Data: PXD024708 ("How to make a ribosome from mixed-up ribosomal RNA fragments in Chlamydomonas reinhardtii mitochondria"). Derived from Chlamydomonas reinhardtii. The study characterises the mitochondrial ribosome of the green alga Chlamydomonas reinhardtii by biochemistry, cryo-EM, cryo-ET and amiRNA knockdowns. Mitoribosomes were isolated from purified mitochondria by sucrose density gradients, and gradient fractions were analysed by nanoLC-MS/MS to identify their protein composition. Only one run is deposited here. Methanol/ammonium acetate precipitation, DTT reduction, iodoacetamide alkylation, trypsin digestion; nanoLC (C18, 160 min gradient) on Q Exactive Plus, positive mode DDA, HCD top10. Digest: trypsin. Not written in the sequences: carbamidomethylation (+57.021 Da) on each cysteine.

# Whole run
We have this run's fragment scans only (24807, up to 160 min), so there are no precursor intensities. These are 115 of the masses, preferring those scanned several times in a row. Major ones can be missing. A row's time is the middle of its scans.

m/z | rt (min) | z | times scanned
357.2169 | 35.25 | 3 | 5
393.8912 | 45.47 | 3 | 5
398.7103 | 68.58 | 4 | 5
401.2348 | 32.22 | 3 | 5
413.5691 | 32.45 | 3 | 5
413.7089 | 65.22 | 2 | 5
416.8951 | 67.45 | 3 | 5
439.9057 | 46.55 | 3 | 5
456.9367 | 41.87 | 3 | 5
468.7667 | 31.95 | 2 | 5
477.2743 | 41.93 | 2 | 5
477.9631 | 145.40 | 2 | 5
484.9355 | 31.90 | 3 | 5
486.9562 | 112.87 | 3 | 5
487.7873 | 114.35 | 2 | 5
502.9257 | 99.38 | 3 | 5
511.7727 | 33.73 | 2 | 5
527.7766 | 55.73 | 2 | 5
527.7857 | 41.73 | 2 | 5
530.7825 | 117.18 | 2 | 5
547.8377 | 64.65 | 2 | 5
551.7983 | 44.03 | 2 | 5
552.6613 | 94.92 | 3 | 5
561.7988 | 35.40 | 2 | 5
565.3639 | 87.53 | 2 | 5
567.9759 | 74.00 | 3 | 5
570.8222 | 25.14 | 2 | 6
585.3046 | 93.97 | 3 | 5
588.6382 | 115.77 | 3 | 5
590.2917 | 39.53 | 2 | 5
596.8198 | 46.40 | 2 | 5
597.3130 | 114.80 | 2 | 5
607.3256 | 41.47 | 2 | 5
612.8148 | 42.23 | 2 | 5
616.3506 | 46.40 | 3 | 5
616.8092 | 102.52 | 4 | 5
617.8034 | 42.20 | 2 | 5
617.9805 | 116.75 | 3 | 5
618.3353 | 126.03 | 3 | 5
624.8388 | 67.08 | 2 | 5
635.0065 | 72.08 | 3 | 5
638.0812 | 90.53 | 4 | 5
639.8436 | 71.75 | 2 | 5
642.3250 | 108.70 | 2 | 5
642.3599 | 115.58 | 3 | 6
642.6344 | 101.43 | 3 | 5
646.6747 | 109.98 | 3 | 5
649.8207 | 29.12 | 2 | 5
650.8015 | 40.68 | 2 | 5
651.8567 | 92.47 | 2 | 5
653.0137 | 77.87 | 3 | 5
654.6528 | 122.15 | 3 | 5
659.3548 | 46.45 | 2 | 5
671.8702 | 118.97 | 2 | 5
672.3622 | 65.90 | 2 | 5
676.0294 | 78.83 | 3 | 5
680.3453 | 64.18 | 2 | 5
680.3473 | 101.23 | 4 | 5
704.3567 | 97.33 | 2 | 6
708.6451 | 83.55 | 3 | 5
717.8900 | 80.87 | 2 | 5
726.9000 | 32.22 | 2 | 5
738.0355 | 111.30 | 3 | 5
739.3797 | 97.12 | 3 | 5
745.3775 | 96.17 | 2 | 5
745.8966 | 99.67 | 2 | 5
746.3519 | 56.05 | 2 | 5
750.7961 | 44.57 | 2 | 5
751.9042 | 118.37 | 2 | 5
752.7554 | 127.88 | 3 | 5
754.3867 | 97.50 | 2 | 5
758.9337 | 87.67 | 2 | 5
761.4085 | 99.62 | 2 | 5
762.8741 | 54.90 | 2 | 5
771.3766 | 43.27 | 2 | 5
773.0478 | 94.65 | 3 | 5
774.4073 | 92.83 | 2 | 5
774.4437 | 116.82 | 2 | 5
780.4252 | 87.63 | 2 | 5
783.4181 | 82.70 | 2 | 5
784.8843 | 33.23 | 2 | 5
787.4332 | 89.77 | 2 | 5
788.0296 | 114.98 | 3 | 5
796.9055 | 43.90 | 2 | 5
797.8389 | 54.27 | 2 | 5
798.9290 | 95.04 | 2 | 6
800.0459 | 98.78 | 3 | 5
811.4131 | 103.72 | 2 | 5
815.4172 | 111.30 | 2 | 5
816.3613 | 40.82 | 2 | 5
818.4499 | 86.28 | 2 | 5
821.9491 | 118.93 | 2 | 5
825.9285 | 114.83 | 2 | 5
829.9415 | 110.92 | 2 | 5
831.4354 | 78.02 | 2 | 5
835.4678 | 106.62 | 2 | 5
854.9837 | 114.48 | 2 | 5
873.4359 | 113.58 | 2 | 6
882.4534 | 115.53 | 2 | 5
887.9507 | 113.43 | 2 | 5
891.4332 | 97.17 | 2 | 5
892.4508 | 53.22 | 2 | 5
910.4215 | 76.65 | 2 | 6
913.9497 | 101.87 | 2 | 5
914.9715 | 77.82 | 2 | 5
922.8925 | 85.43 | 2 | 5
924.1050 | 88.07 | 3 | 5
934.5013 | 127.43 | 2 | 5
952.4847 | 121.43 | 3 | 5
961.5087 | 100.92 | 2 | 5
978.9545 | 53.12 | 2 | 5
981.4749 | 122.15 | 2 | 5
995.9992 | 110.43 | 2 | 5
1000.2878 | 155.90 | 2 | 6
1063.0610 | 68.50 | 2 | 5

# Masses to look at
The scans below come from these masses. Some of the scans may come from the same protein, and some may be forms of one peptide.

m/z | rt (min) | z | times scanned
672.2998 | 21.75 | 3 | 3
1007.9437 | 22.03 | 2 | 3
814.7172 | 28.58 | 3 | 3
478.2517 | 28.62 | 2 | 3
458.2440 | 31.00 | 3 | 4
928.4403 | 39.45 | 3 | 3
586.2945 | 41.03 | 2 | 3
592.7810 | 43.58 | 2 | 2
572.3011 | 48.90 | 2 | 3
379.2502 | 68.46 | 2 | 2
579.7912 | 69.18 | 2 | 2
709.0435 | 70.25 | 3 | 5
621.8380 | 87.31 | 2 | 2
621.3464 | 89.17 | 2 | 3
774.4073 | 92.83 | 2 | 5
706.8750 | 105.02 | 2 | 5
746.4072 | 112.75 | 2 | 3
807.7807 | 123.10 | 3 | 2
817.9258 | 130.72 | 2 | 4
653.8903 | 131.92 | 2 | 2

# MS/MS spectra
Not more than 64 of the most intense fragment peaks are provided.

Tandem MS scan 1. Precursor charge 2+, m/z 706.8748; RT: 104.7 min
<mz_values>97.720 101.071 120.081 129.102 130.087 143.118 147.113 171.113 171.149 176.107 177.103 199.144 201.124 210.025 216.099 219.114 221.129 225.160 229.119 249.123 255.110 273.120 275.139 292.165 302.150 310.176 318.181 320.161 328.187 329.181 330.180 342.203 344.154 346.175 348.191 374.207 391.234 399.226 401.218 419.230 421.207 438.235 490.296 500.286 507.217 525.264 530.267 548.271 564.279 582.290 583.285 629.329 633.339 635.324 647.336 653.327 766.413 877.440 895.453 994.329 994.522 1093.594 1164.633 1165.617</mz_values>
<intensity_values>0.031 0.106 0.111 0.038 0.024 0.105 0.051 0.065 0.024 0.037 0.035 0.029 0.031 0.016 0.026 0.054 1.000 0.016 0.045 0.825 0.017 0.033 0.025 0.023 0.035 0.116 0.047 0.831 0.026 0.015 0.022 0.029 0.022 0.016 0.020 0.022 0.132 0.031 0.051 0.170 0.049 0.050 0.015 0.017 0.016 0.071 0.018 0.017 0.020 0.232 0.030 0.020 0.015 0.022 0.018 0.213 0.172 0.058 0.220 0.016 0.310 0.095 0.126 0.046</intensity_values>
Top candidate: TFAVVELAGSQYK
Posterior probability: 0.99
Ion assignments: a2 221.129; b3 320.161; b2 249.123; y9 994.522; y5 582.290; y8 895.453; y6 653.327; y7 766.413; b4 419.230; a4 391.234; y11 1164.633; y2 310.176; F immonium 120.081; Q immonium 101.071; int(AV-CO) 143.118; y10 1093.594; y4 525.264; int(AV) 171.113; y8-H2O 877.440; int(FA) 219.114; y1 147.113; b4-H2O 401.218; y3 438.235; y3-NH3 421.207; int(FAV) 318.181; int(VE) 229.119; y1-H2O 129.102; b3-H2O 302.150; int(GSQ) 273.120; int(VE-CO) 201.124; int(AVVE) 399.226; int(VEL) 342.203; int(VV) 199.144; int(SQ) 216.099; int(VVE) 328.187; y1-NH3 130.087; int(VV-CO) 171.149; a3 292.165; y5-H2O 564.279; b6-H2O 629.329; b6 647.336; int(GSQ-H2O) 255.110; b5-H2O 500.286; int(LAGS) 329.181

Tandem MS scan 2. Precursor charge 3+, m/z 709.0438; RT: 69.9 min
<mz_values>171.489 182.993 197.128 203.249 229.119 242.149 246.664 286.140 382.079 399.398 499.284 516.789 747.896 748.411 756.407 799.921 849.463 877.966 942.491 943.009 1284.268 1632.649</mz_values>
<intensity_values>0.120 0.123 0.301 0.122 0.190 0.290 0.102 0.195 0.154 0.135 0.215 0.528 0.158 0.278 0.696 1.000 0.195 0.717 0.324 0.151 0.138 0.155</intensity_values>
Top candidate: AAVEGVSPPVADGARPPPQPGR
Posterior probability: 0.90
Ion assignments: y16(2+) 799.921; y18(2+) 877.966; y15(2+) 756.407; y10(2+) 516.789; y19(2+) 942.491; int(PV) 197.128; b3 242.149; y7 748.411; y17(2+) 849.463; int(VEG) 286.140; int(VE) 229.119; y15-NH3(2+) 747.896

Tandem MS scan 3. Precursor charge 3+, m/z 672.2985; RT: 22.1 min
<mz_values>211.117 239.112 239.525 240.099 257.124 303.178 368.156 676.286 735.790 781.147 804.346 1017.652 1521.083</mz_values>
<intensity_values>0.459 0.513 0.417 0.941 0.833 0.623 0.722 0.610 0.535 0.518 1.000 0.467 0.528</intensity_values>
Top candidate: GEQQQQQQQQQDEEQR
Posterior probability: 0.60
Other possibilities: something else (confidence 0.40)
Ion assignments: y6 804.346; y2 303.178; y5 676.286

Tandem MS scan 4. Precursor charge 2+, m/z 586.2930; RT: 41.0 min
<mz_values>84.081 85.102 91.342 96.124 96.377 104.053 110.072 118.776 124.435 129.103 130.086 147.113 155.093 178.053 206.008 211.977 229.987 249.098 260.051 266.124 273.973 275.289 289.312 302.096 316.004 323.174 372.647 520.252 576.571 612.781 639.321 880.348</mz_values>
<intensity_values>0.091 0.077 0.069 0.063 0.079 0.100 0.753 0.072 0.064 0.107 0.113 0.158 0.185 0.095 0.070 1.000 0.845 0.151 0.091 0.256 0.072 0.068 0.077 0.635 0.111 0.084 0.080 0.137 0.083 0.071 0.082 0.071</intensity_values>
Top candidate: unidentified

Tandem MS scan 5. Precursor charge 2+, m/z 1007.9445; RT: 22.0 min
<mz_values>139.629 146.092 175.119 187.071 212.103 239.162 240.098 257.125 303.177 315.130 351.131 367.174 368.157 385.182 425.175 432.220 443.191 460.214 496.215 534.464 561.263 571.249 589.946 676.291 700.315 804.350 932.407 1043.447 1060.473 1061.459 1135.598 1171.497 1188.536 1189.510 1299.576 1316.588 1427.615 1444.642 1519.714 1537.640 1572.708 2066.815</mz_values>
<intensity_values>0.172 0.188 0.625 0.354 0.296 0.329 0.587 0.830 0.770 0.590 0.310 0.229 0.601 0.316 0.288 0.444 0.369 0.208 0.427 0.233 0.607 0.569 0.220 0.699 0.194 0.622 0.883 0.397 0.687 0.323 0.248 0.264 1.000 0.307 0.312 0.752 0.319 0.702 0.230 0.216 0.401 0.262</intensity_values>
Top candidate: GEQQQQQQQQQDEEQR
Posterior probability: 0.99
Ion assignments: y9 1188.536; y7 932.407; int(QQ) 257.125; y2 303.177; y10 1316.588; y11 1444.642; y5 676.291; y8 1060.473; y1 175.119; y6 804.350; y4 561.263; b3 315.130; b5 571.249; y3 432.220; y12 1572.708; y8-NH3 1043.447; b4 443.191; b2 187.071; y11-NH3 1427.615; int(QQQ) 385.182; b4-H2O 425.175; y9-NH3 1171.497

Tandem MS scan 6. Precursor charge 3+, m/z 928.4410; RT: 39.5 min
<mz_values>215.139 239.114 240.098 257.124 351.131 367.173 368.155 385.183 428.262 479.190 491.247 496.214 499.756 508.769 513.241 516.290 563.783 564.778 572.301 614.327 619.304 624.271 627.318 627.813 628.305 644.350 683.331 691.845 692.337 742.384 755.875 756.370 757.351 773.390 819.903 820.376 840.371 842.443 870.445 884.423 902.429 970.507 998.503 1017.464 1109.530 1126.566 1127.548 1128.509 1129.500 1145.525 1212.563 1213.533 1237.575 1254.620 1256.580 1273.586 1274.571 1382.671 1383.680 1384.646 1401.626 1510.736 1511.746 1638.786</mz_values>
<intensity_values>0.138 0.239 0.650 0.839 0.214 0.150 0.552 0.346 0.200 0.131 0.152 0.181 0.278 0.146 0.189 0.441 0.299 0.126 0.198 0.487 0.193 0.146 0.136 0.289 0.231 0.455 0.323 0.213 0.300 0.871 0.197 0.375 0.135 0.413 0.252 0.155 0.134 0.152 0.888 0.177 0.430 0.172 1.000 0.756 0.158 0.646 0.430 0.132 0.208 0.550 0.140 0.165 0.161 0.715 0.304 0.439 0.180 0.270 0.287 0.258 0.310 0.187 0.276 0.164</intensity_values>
Top candidate: LTGRGEQQQQQQQQQDEEQRQAAA
Posterior probability: 0.99
Ion assignments: b9 998.503; b8 870.445; b7 742.384; int(QQ) 257.124; y9 1017.464; b11 1254.620; b10 1126.566; y10 1145.525; b6 614.327; y6 644.350; y5 516.290; y11 1273.586; y8 902.429; y7 773.390; y7-NH3 756.370; int(QQQ) 385.183; b12-NH3(2+) 683.331; y12 1401.626; y21(2+) 1256.580; b10(2+) 563.783; b11(2+) 627.813; b12+i 1383.680; b9(2+) 499.756; b13+i 1511.746; b12 1382.671; b14(2+) 819.903; b12(2+) 691.845; b4 428.262; b13(2+) 755.875; b11-NH3(2+) 619.304; int(QQQQ) 513.241; b13 1510.736; y8-H2O 884.423; a9 970.507; b14 1638.786; b11-NH3 1237.575; b10-NH3 1109.530; y14-H2O(2+) 820.376; b9-NH3(2+) 491.247; b20(2+) 1212.563; b2 215.139; y6-NH3 627.318; y10-NH3 1128.509

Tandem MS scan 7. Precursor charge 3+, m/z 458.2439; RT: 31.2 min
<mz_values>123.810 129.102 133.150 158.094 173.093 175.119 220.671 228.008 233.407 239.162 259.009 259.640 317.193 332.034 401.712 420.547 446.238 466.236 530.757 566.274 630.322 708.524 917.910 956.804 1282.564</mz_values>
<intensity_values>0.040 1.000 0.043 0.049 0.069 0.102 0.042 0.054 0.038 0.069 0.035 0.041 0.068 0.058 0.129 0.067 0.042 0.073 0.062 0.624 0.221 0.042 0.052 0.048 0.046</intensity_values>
Top candidate: LKAEEAREEAAR
Posterior probability: 0.99
Ion assignments: y10(2+) 566.274; y11(2+) 630.322; y7(2+) 401.712; y1 175.119; y8(2+) 466.236; y3 317.193; y11(3+) 420.547; y9(2+) 530.757; y1-NH3 158.094; y4 446.238

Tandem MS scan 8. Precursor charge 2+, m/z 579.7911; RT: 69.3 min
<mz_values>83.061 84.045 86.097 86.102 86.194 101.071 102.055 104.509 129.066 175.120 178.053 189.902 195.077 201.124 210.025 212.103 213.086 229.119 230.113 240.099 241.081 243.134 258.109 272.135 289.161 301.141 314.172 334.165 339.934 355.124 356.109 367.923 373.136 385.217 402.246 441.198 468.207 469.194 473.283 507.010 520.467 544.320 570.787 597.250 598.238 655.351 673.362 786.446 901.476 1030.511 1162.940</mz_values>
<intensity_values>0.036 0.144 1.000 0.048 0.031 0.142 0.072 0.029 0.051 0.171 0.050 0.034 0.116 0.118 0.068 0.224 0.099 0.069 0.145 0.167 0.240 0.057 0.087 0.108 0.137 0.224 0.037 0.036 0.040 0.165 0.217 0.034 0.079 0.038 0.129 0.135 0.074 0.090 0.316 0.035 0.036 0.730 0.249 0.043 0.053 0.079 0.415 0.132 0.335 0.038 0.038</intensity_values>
Top candidate: QEDLEAAINR
Posterior probability: 0.99
Ion assignments: L/I immonium 86.097; y5 544.320; y6 673.362; y8 901.476; y4 473.283; precursor-H2O(2+) 570.787; b2-NH3 241.081; b3-NH3 356.109; y1 175.120; b2-H2O 240.099; b3-H2O 355.124; a2 230.113; E-H2O immonium 84.045; a1 101.071; y2 289.161; y7 786.446; y3 402.246; int(DL-CO) 201.124; y2-NH3 272.135; b4-NH3 469.194; b2 258.109; y6-H2O 655.351; b3 373.136; b4-H2O 468.207; E immonium 102.055; int(DL) 229.119; int(LE) 243.134; b5-NH3 598.238; b5-H2O 597.250; y9 1030.511; y3-NH3 385.217; int(LEA) 314.172

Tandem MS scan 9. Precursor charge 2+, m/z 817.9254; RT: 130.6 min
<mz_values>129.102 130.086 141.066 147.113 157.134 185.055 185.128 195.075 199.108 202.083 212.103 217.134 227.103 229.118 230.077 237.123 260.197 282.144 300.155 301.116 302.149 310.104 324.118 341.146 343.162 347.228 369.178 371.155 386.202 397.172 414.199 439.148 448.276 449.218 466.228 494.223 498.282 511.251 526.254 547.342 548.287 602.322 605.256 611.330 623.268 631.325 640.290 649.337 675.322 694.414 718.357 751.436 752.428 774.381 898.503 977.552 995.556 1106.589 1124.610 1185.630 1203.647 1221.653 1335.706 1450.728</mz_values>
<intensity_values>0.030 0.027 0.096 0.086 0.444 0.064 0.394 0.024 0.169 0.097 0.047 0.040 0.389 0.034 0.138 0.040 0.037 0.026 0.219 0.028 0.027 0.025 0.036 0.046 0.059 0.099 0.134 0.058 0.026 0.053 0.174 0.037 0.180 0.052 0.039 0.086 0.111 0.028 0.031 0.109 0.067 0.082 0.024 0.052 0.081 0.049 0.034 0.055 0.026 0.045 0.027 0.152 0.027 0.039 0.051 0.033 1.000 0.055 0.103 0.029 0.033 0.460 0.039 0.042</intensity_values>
Top candidate: ALDNPEPFGFVTSLK
Posterior probability: 0.99
Ion assignments: y9 995.556; y11 1221.653; a2 157.134; b2 185.128; int(PE) 227.103; b3 300.155; y4 448.276; b4 414.199; int(PE-CO) 199.108; y7 751.436; int(DN) 230.077; y9(2+) 498.282; y5 547.342; y3 347.228; int(DN-CO) 202.083; y1 147.113; b5-NH3 494.223; y11-H2O(2+) 602.322; b6-NH3 623.268; int(PFGFV) 548.287; int(LDN) 343.162; int(PFGFVT) 649.337; y10-H2O 1106.589; b4-NH3 397.172; y11(2+) 611.330; int(PFGF) 449.218; y8 898.503; int(NP) 212.103; int(NPE) 341.146; y6 694.414; y13 1450.728; y12 1335.706; y2 260.197; int(LD) 229.118; b6 640.290; y9-H2O 977.552; y11-H2O 1203.647; y1-H2O 129.102; b5 511.251; int(PFG) 302.149; y1-NH3 130.086; a4 386.202; b3-H2O 282.144

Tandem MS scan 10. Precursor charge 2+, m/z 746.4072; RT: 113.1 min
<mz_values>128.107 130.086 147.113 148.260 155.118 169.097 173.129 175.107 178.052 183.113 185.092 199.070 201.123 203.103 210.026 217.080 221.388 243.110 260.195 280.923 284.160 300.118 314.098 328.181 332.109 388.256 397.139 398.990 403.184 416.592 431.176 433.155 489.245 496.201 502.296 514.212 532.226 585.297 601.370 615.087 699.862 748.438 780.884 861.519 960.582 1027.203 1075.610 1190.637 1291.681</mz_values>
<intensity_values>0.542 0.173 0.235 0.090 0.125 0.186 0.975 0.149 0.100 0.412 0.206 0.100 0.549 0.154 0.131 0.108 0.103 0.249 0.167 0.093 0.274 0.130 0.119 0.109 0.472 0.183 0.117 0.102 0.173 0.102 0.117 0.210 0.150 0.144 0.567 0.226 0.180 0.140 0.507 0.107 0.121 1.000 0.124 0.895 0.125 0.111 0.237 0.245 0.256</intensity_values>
Top candidate: VTTDDVLFVNQLK
Posterior probability: 0.99
Ion assignments: y6 748.438; a2 173.129; y7 861.519; y4 502.296; b2 201.123; y5 601.370; int(TDD) 332.109; b2-H2O 183.113; b3-H2O 284.160; y11 1291.681; int(NQ) 243.110; y10 1190.637; y9 1075.610; y1 147.113; b5-H2O 514.212; int(TTDD) 433.155; int(TT-H2O) 185.092; y3 388.256; b5 532.226; y1-NH3 130.086; y2 260.195; int(TT) 203.103; int(FVNQ) 489.245; int(TT-CO) 175.107; y8 960.582; int(TDD-H2O) 314.098; int(TDDV) 431.176; int(TD) 217.080; int(TD-H2O) 199.070

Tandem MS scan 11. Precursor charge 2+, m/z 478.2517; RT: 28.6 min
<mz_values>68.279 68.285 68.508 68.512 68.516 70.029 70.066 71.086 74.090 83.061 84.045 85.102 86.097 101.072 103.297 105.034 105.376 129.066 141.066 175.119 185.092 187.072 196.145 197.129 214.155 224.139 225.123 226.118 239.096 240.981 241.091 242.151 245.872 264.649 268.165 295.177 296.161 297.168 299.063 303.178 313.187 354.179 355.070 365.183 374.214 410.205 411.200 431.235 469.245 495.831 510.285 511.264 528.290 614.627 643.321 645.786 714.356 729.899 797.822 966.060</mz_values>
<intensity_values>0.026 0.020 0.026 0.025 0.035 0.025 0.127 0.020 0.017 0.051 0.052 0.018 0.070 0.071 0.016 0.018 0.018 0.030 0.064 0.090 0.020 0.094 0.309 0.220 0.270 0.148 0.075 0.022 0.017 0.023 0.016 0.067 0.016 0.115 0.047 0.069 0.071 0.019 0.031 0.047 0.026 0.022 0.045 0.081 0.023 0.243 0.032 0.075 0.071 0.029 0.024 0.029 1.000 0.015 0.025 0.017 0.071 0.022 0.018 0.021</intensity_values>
Top candidate: QLADPGAQR
Posterior probability: 0.99
Ion assignments: y5 528.290; a2 214.155; b4-H2O 410.205; b2-H2O 224.139; P immonium 70.066; y5(2+) 264.649; int(AD) 187.072; y1 175.119; y4 431.235; b2-NH3 225.123; a1 101.072; b3-NH3 296.161; y7 714.356; precursor-H2O(2+) 469.245; L/I immonium 86.097; b3-H2O 295.177; b2 242.151; Q-NH3 immonium 84.045; y2 303.178; int(GA) 129.066; y5-NH3 511.264; b3 313.187; y6 643.321; y3 374.214; int(PGA) 226.118; int(PGAQ) 354.179

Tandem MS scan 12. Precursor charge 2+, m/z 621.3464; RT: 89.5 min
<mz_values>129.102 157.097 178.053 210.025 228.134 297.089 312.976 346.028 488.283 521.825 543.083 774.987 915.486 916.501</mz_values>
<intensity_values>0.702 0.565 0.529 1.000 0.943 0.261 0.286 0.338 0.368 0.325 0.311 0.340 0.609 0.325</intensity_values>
Top candidate: GVAVNDVVALER
Posterior probability: 0.90
Ion assignments: b3 228.134; a2 129.102; y8 915.486; b2 157.097; y4 488.283

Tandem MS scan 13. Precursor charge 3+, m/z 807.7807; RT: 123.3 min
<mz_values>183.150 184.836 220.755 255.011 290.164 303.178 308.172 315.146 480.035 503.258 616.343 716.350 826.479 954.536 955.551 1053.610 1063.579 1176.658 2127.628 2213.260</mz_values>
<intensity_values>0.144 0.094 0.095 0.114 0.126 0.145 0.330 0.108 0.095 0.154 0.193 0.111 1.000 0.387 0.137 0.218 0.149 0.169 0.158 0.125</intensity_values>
Top candidate: SLKPLNTAASWQAVQPLLAEQR
Posterior probability: 0.90
Ion assignments: y7 826.479; y8 954.536; y9 1053.610; y5 616.343; y4 503.258; y2 303.178; int(WQ) 315.146

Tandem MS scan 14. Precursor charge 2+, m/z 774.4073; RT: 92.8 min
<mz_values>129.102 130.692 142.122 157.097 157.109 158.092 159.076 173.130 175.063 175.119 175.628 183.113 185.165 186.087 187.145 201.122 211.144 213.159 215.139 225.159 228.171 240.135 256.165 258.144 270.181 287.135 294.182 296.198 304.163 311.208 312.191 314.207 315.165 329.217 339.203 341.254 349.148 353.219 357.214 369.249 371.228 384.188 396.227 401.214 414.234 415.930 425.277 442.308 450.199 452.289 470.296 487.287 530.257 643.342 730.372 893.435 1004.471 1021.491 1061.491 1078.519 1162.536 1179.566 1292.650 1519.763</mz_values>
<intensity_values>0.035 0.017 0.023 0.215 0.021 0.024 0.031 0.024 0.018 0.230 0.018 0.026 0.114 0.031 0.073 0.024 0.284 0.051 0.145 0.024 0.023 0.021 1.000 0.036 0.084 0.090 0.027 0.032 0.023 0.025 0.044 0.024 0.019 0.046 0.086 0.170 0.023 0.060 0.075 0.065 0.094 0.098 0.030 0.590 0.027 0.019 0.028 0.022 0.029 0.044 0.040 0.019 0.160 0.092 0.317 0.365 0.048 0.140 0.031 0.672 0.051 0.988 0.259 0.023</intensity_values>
Top candidate: VGVITGQYSLEPER
Posterior probability: 0.99
Ion assignments: b3 256.165; y10 1179.566; y9 1078.519; y3 401.214; y7 893.435; y6 730.372; y11 1292.650; y1 175.119; b2 157.097; a4 341.254; y4 530.257; int(IT) 215.139; y8 1021.491; int(VI-CO) 185.165; y3-NH3 384.188; int(GVIT) 371.228; y5 643.342; y2-NH3 287.135; int(GVI) 270.181; int(IT-CO) 187.145; b4 369.249; y10-NH3 1162.536; int(VI) 213.159; y8-NH3 1004.471; b5-H2O 452.289; b5 470.296; a2 129.102; int(VIT-H2O) 296.198; y9-NH3 1061.491; int(GQ) 186.087; int(TG) 159.076; int(TGQY) 450.199; int(SL-H2O) 183.113; y1-NH3 158.092; int(SL-CO) 173.130; int(SL) 201.122; int(VIT) 314.207; y2 304.163; int(GQY) 349.148; a3 228.171; y1-H2O 157.109

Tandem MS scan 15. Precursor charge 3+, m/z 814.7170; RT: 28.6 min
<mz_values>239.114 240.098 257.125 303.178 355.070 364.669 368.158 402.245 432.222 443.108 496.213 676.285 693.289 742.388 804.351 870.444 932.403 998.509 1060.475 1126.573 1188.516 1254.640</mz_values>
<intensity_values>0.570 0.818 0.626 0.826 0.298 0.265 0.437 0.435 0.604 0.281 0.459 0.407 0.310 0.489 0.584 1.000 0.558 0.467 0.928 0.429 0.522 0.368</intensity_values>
Compared with scan 6, the neutral mass is about 341.17 Da lighter. Recurring here: scan 6's b7, b8, b9, b10 and b11. Moved by the same mass: scan 6's y6 to 303.178 (y2 here), y7 to 432.222 (y3 here), y9 to 676.285 (y5 here), y10 to 804.351 (y6 here), y11 to 932.403 (y7 here).
Top candidate: LTGRGEQQQQQQQQQDEEQR
Posterior probability: 0.99
Ion assignments: b8 870.444; y8 1060.475; y2 303.178; int(QQ) 257.125; y3 432.222; y6 804.351; y7 932.403; y9 1188.516; b7 742.388; b9 998.509; b10 1126.573; y5 676.285; b11 1254.640

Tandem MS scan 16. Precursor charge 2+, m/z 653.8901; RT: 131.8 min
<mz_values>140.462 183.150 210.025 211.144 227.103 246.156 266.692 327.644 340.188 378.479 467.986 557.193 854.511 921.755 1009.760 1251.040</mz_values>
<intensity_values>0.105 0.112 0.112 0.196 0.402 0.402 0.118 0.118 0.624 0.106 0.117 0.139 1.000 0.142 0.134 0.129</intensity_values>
Top candidate: LPELPVALLDAR
Posterior probability: 0.90
Ion assignments: y8 854.511; b3 340.188; int(PE) 227.103; y2 246.156; b2 211.144; a2 183.150

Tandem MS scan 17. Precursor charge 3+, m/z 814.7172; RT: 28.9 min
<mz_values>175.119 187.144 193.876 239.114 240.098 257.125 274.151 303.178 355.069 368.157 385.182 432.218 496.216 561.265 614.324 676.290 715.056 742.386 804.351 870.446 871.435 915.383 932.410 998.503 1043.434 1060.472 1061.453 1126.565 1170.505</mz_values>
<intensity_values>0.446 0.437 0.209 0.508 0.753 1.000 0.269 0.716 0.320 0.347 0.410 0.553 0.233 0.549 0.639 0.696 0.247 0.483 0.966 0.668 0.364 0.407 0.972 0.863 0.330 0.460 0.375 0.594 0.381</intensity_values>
Same precursor as scan 15 and at about the same time. Shared peaks include that scan's b9, b10, y2, y3, y5, y6, y7 and y8.
Top candidate: LTGRGEQQQQQQQQQDEEQR
Posterior probability: 0.99
Ion assignments: int(QQ) 257.125; y7 932.410; y6 804.351; b9 998.503; y2 303.178; y5 676.290; b8 870.446; b6 614.324; b10 1126.565; y3 432.218; y4 561.265; b7 742.386; y8 1060.472; y1 175.119; a2 187.144; int(QQQ) 385.182; y7-NH3 915.383; y8-NH3 1043.434

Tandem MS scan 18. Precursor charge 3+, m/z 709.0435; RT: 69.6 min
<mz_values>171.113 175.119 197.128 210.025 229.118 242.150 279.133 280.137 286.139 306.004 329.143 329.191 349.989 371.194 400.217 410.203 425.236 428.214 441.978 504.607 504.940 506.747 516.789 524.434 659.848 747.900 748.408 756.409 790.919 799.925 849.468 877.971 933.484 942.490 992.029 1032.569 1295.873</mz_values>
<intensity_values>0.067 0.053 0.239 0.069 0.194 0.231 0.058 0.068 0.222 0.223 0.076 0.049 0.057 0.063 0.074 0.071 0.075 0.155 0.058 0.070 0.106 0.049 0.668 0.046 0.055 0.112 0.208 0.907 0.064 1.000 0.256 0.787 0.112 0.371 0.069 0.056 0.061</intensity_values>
Same precursor as scan 2 and at about the same time. Shared peaks include that scan's b3, y7, y10(2+), y15(2+), y16(2+), y17(2+), y18(2+) and y19(2+).
Top candidate: AAVEGVSPPVADGARPPPQPGR
Posterior probability: 0.90
Ion assignments: y16(2+) 799.925; y15(2+) 756.409; y18(2+) 877.971; y10(2+) 516.789; y19(2+) 942.490; y17(2+) 849.468; int(PV) 197.128; b3 242.150; int(VEG) 286.139; y7 748.408; int(VE) 229.118; b5 428.214; y19-H2O(2+) 933.484; y15-NH3(2+) 747.900; a5 400.217; b5-H2O 410.203; y20(2+) 992.029; int(AV) 171.113; y16-H2O(2+) 790.919; b4 371.194; y10 1032.569; y1 175.119; y3 329.191

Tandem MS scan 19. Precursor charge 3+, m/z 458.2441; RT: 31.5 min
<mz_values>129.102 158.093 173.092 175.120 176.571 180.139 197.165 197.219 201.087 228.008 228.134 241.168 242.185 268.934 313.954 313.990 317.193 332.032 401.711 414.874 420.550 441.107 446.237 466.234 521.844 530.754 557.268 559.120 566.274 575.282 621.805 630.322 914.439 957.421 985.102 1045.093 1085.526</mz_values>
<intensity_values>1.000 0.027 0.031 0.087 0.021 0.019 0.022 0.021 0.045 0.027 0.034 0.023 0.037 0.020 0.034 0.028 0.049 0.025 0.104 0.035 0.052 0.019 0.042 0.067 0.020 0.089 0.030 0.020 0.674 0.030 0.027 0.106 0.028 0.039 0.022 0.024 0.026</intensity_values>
Same precursor as scan 7 and at about the same time. Recurring here: that scan's y3, y4, y7(2+), y8(2+), y9(2+), y10(2+), y11(2+) and y11(3+).
Top candidate: LKAEEAREEAAR
Posterior probability: 0.99
Ion assignments: y10(2+) 566.274; y11(2+) 630.322; y7(2+) 401.711; y9(2+) 530.754; y1 175.120; y8(2+) 466.234; y11(3+) 420.550; y3 317.193; int(AE) 201.087; y4 446.237; b2 242.185; int(AE-CO) 173.092; y5-H2O 557.268; y5 575.282; y8-NH3 914.439; y1-NH3 158.093; y11-NH3(2+) 621.805

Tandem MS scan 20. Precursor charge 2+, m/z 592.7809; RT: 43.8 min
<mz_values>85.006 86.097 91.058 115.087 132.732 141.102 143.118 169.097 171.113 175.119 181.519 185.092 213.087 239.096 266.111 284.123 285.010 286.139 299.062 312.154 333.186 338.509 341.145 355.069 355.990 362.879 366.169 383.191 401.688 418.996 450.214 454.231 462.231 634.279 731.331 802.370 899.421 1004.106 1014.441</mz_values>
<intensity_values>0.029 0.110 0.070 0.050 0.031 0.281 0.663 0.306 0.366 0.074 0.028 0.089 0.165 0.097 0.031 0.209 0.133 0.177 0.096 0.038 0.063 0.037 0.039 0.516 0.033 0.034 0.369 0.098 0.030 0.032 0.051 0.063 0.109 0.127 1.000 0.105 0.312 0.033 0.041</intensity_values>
Top candidate: GIDPAPGDESAR
Posterior probability: 0.99
Ion assignments: y7 731.331; a2 143.118; y7(2+) 366.169; b2 171.113; y9 899.421; int(PA) 169.097; int(PA-CO) 141.102; int(DPA) 284.123; b3 286.139; int(DP) 213.087; y6 634.279; L/I immonium 86.097; y4 462.231; y8 802.370; b4 383.191; int(DP-CO) 185.092; y1 175.119; y3 333.186; b5 454.231; y9(2+) 450.214; y10 1014.441; int(APGD) 341.145; y8(2+) 401.688

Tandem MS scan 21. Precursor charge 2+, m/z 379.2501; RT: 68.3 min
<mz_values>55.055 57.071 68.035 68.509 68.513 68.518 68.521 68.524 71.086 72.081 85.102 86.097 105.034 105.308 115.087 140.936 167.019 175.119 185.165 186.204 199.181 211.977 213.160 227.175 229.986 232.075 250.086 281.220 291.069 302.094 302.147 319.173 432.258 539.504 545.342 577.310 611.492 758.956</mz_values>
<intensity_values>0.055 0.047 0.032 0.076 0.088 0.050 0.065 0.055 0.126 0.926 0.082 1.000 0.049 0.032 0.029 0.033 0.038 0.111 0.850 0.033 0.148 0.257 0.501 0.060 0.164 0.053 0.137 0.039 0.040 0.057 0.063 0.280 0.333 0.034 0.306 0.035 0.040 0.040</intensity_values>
Top candidate: VLLLGSR
Posterior probability: 0.90
Ion assignments: L/I immonium 86.097; V immonium 72.081; a2 185.165; b2 213.160; y4 432.258; y5 545.342; y3 319.173; int(LL-CO) 199.181; y1 175.119; y3-NH3 302.147; int(LL) 227.175

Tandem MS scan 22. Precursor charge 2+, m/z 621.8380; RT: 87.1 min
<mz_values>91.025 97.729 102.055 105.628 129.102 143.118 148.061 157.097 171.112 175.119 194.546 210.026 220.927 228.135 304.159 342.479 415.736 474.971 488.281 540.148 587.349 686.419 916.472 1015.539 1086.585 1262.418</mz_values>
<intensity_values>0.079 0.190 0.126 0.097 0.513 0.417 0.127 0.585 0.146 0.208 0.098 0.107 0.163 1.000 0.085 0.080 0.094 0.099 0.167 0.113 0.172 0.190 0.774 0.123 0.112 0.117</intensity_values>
Compared with scan 12, the neutral mass is about 0.98 Da heavier. The peaks in common include that scan's b2, b3 and y4. Moved by the same mass: scan 12's y8 to 916.472.
Top candidate: GVAVN(deam)DVVALER
Posterior probability: 0.95
Ion assignments: b3 228.135; y8 916.472; b2 157.097; a2 129.102; int(VA-CO) 143.118; y1 175.119; y6 686.419; y5 587.349; y4 488.281; int(VA) 171.112; E immonium 102.055; y9 1015.539; y10 1086.585; y2 304.159

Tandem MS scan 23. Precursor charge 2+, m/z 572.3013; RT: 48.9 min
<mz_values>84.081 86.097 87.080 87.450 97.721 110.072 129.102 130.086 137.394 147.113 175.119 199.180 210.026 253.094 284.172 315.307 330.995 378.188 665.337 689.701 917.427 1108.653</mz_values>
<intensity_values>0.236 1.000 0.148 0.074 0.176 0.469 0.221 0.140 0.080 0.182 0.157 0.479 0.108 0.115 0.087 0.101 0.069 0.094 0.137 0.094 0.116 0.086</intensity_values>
Top candidate: IIDHFAYHK
Posterior probability: 0.90
Ion assignments: L/I immonium 86.097; a2 199.180; H immonium 110.072; K-NH3 immonium 84.081; y1-H2O 129.102; y1 147.113; y1-NH3 130.086; y5 665.337; y7 917.427; int(DH) 253.094; y2 284.172

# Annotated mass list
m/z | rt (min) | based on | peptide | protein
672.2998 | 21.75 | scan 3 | GEQQQQQQQQQDEEQR (uncertain) | Large ribosomal subunit protein bL21m (A0A2K3DDN8), if the peptide is right
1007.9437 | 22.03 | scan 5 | GEQQQQQQQQQDEEQR | Large ribosomal subunit protein bL21m (A0A2K3DDN8)
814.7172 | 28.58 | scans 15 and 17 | LTGRGEQQQQQQQQQDEEQR | Large ribosomal subunit protein bL21m (A0A2K3DDN8)
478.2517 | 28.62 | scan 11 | QLADPGAQR | Uncharacterized protein (A0A2K3DGK2)
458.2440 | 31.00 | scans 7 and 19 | LKAEEAREEAAR | Uncharacterized protein (A0A2K3DGK2)
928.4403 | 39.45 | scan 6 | LTGRGEQQQQQQQQQDEEQRQAAA | Large ribosomal subunit protein bL21m (A0A2K3DDN8)
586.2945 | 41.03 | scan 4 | unlabelled | -
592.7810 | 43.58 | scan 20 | GIDPAPGDESAR | Large ribosomal subunit protein bL21m (A0A2K3DDN8)
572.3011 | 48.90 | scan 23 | IIDHFAYHK | Uncharacterized protein (A0A2K3DGK2)
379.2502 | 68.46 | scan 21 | VLLLGSR | Large ribosomal subunit protein bL21m (A0A2K3DDN8)
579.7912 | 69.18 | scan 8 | QEDLEAAINR | Uncharacterized protein (A0A2K3DGK2)
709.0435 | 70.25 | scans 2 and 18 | AAVEGVSPPVADGARPPPQPGR | Large ribosomal subunit protein bL21m (A0A2K3DDN8)
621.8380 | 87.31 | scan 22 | GVAVN(deam)DVVALER | Large ribosomal subunit protein bL21m (A0A2K3DDN8)
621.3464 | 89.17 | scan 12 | GVAVNDVVALER | Large ribosomal subunit protein bL21m (A0A2K3DDN8)
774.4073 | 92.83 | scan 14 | VGVITGQYSLEPER | Large ribosomal subunit protein bL21m (A0A2K3DDN8)
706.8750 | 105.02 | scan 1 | TFAVVELAGSQYK | Large ribosomal subunit protein bL21m (A0A2K3DDN8)
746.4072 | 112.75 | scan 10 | VTTDDVLFVNQLK | Large ribosomal subunit protein bL21m (A0A2K3DDN8)
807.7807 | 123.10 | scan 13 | SLKPLNTAASWQAVQPLLAEQR | Large ribosomal subunit protein bL21m (A0A2K3DDN8)
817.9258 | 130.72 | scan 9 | ALDNPEPFGFVTSLK | Uncharacterized protein (A0A2K3DGK2)
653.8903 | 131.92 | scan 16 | LPELPVALLDAR | Large ribosomal subunit protein bL21m (A0A2K3DDN8)

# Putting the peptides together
- Scans 1, 2, 5, 6, 10, 12, 13, 14, 15, 16, 17, 18, 20, 21 and 22: 12 peptides of Large ribosomal subunit protein bL21m (CHLRE_09g388550v5, A0A2K3DDN8). These scans cover residues 125-146, 149-170, 200-258, 317-340 and 347-370 of its 370 residues. Scan 3 may belong here too.
- Scans 7, 8, 9, 11, 19 and 23: 5 peptides of Uncharacterized protein (CHLRE_08g361500v5, A0A2K3DGK2). These scans cover residues 9-17, 41-49, 51-62 and 127-151 of its 156 residues.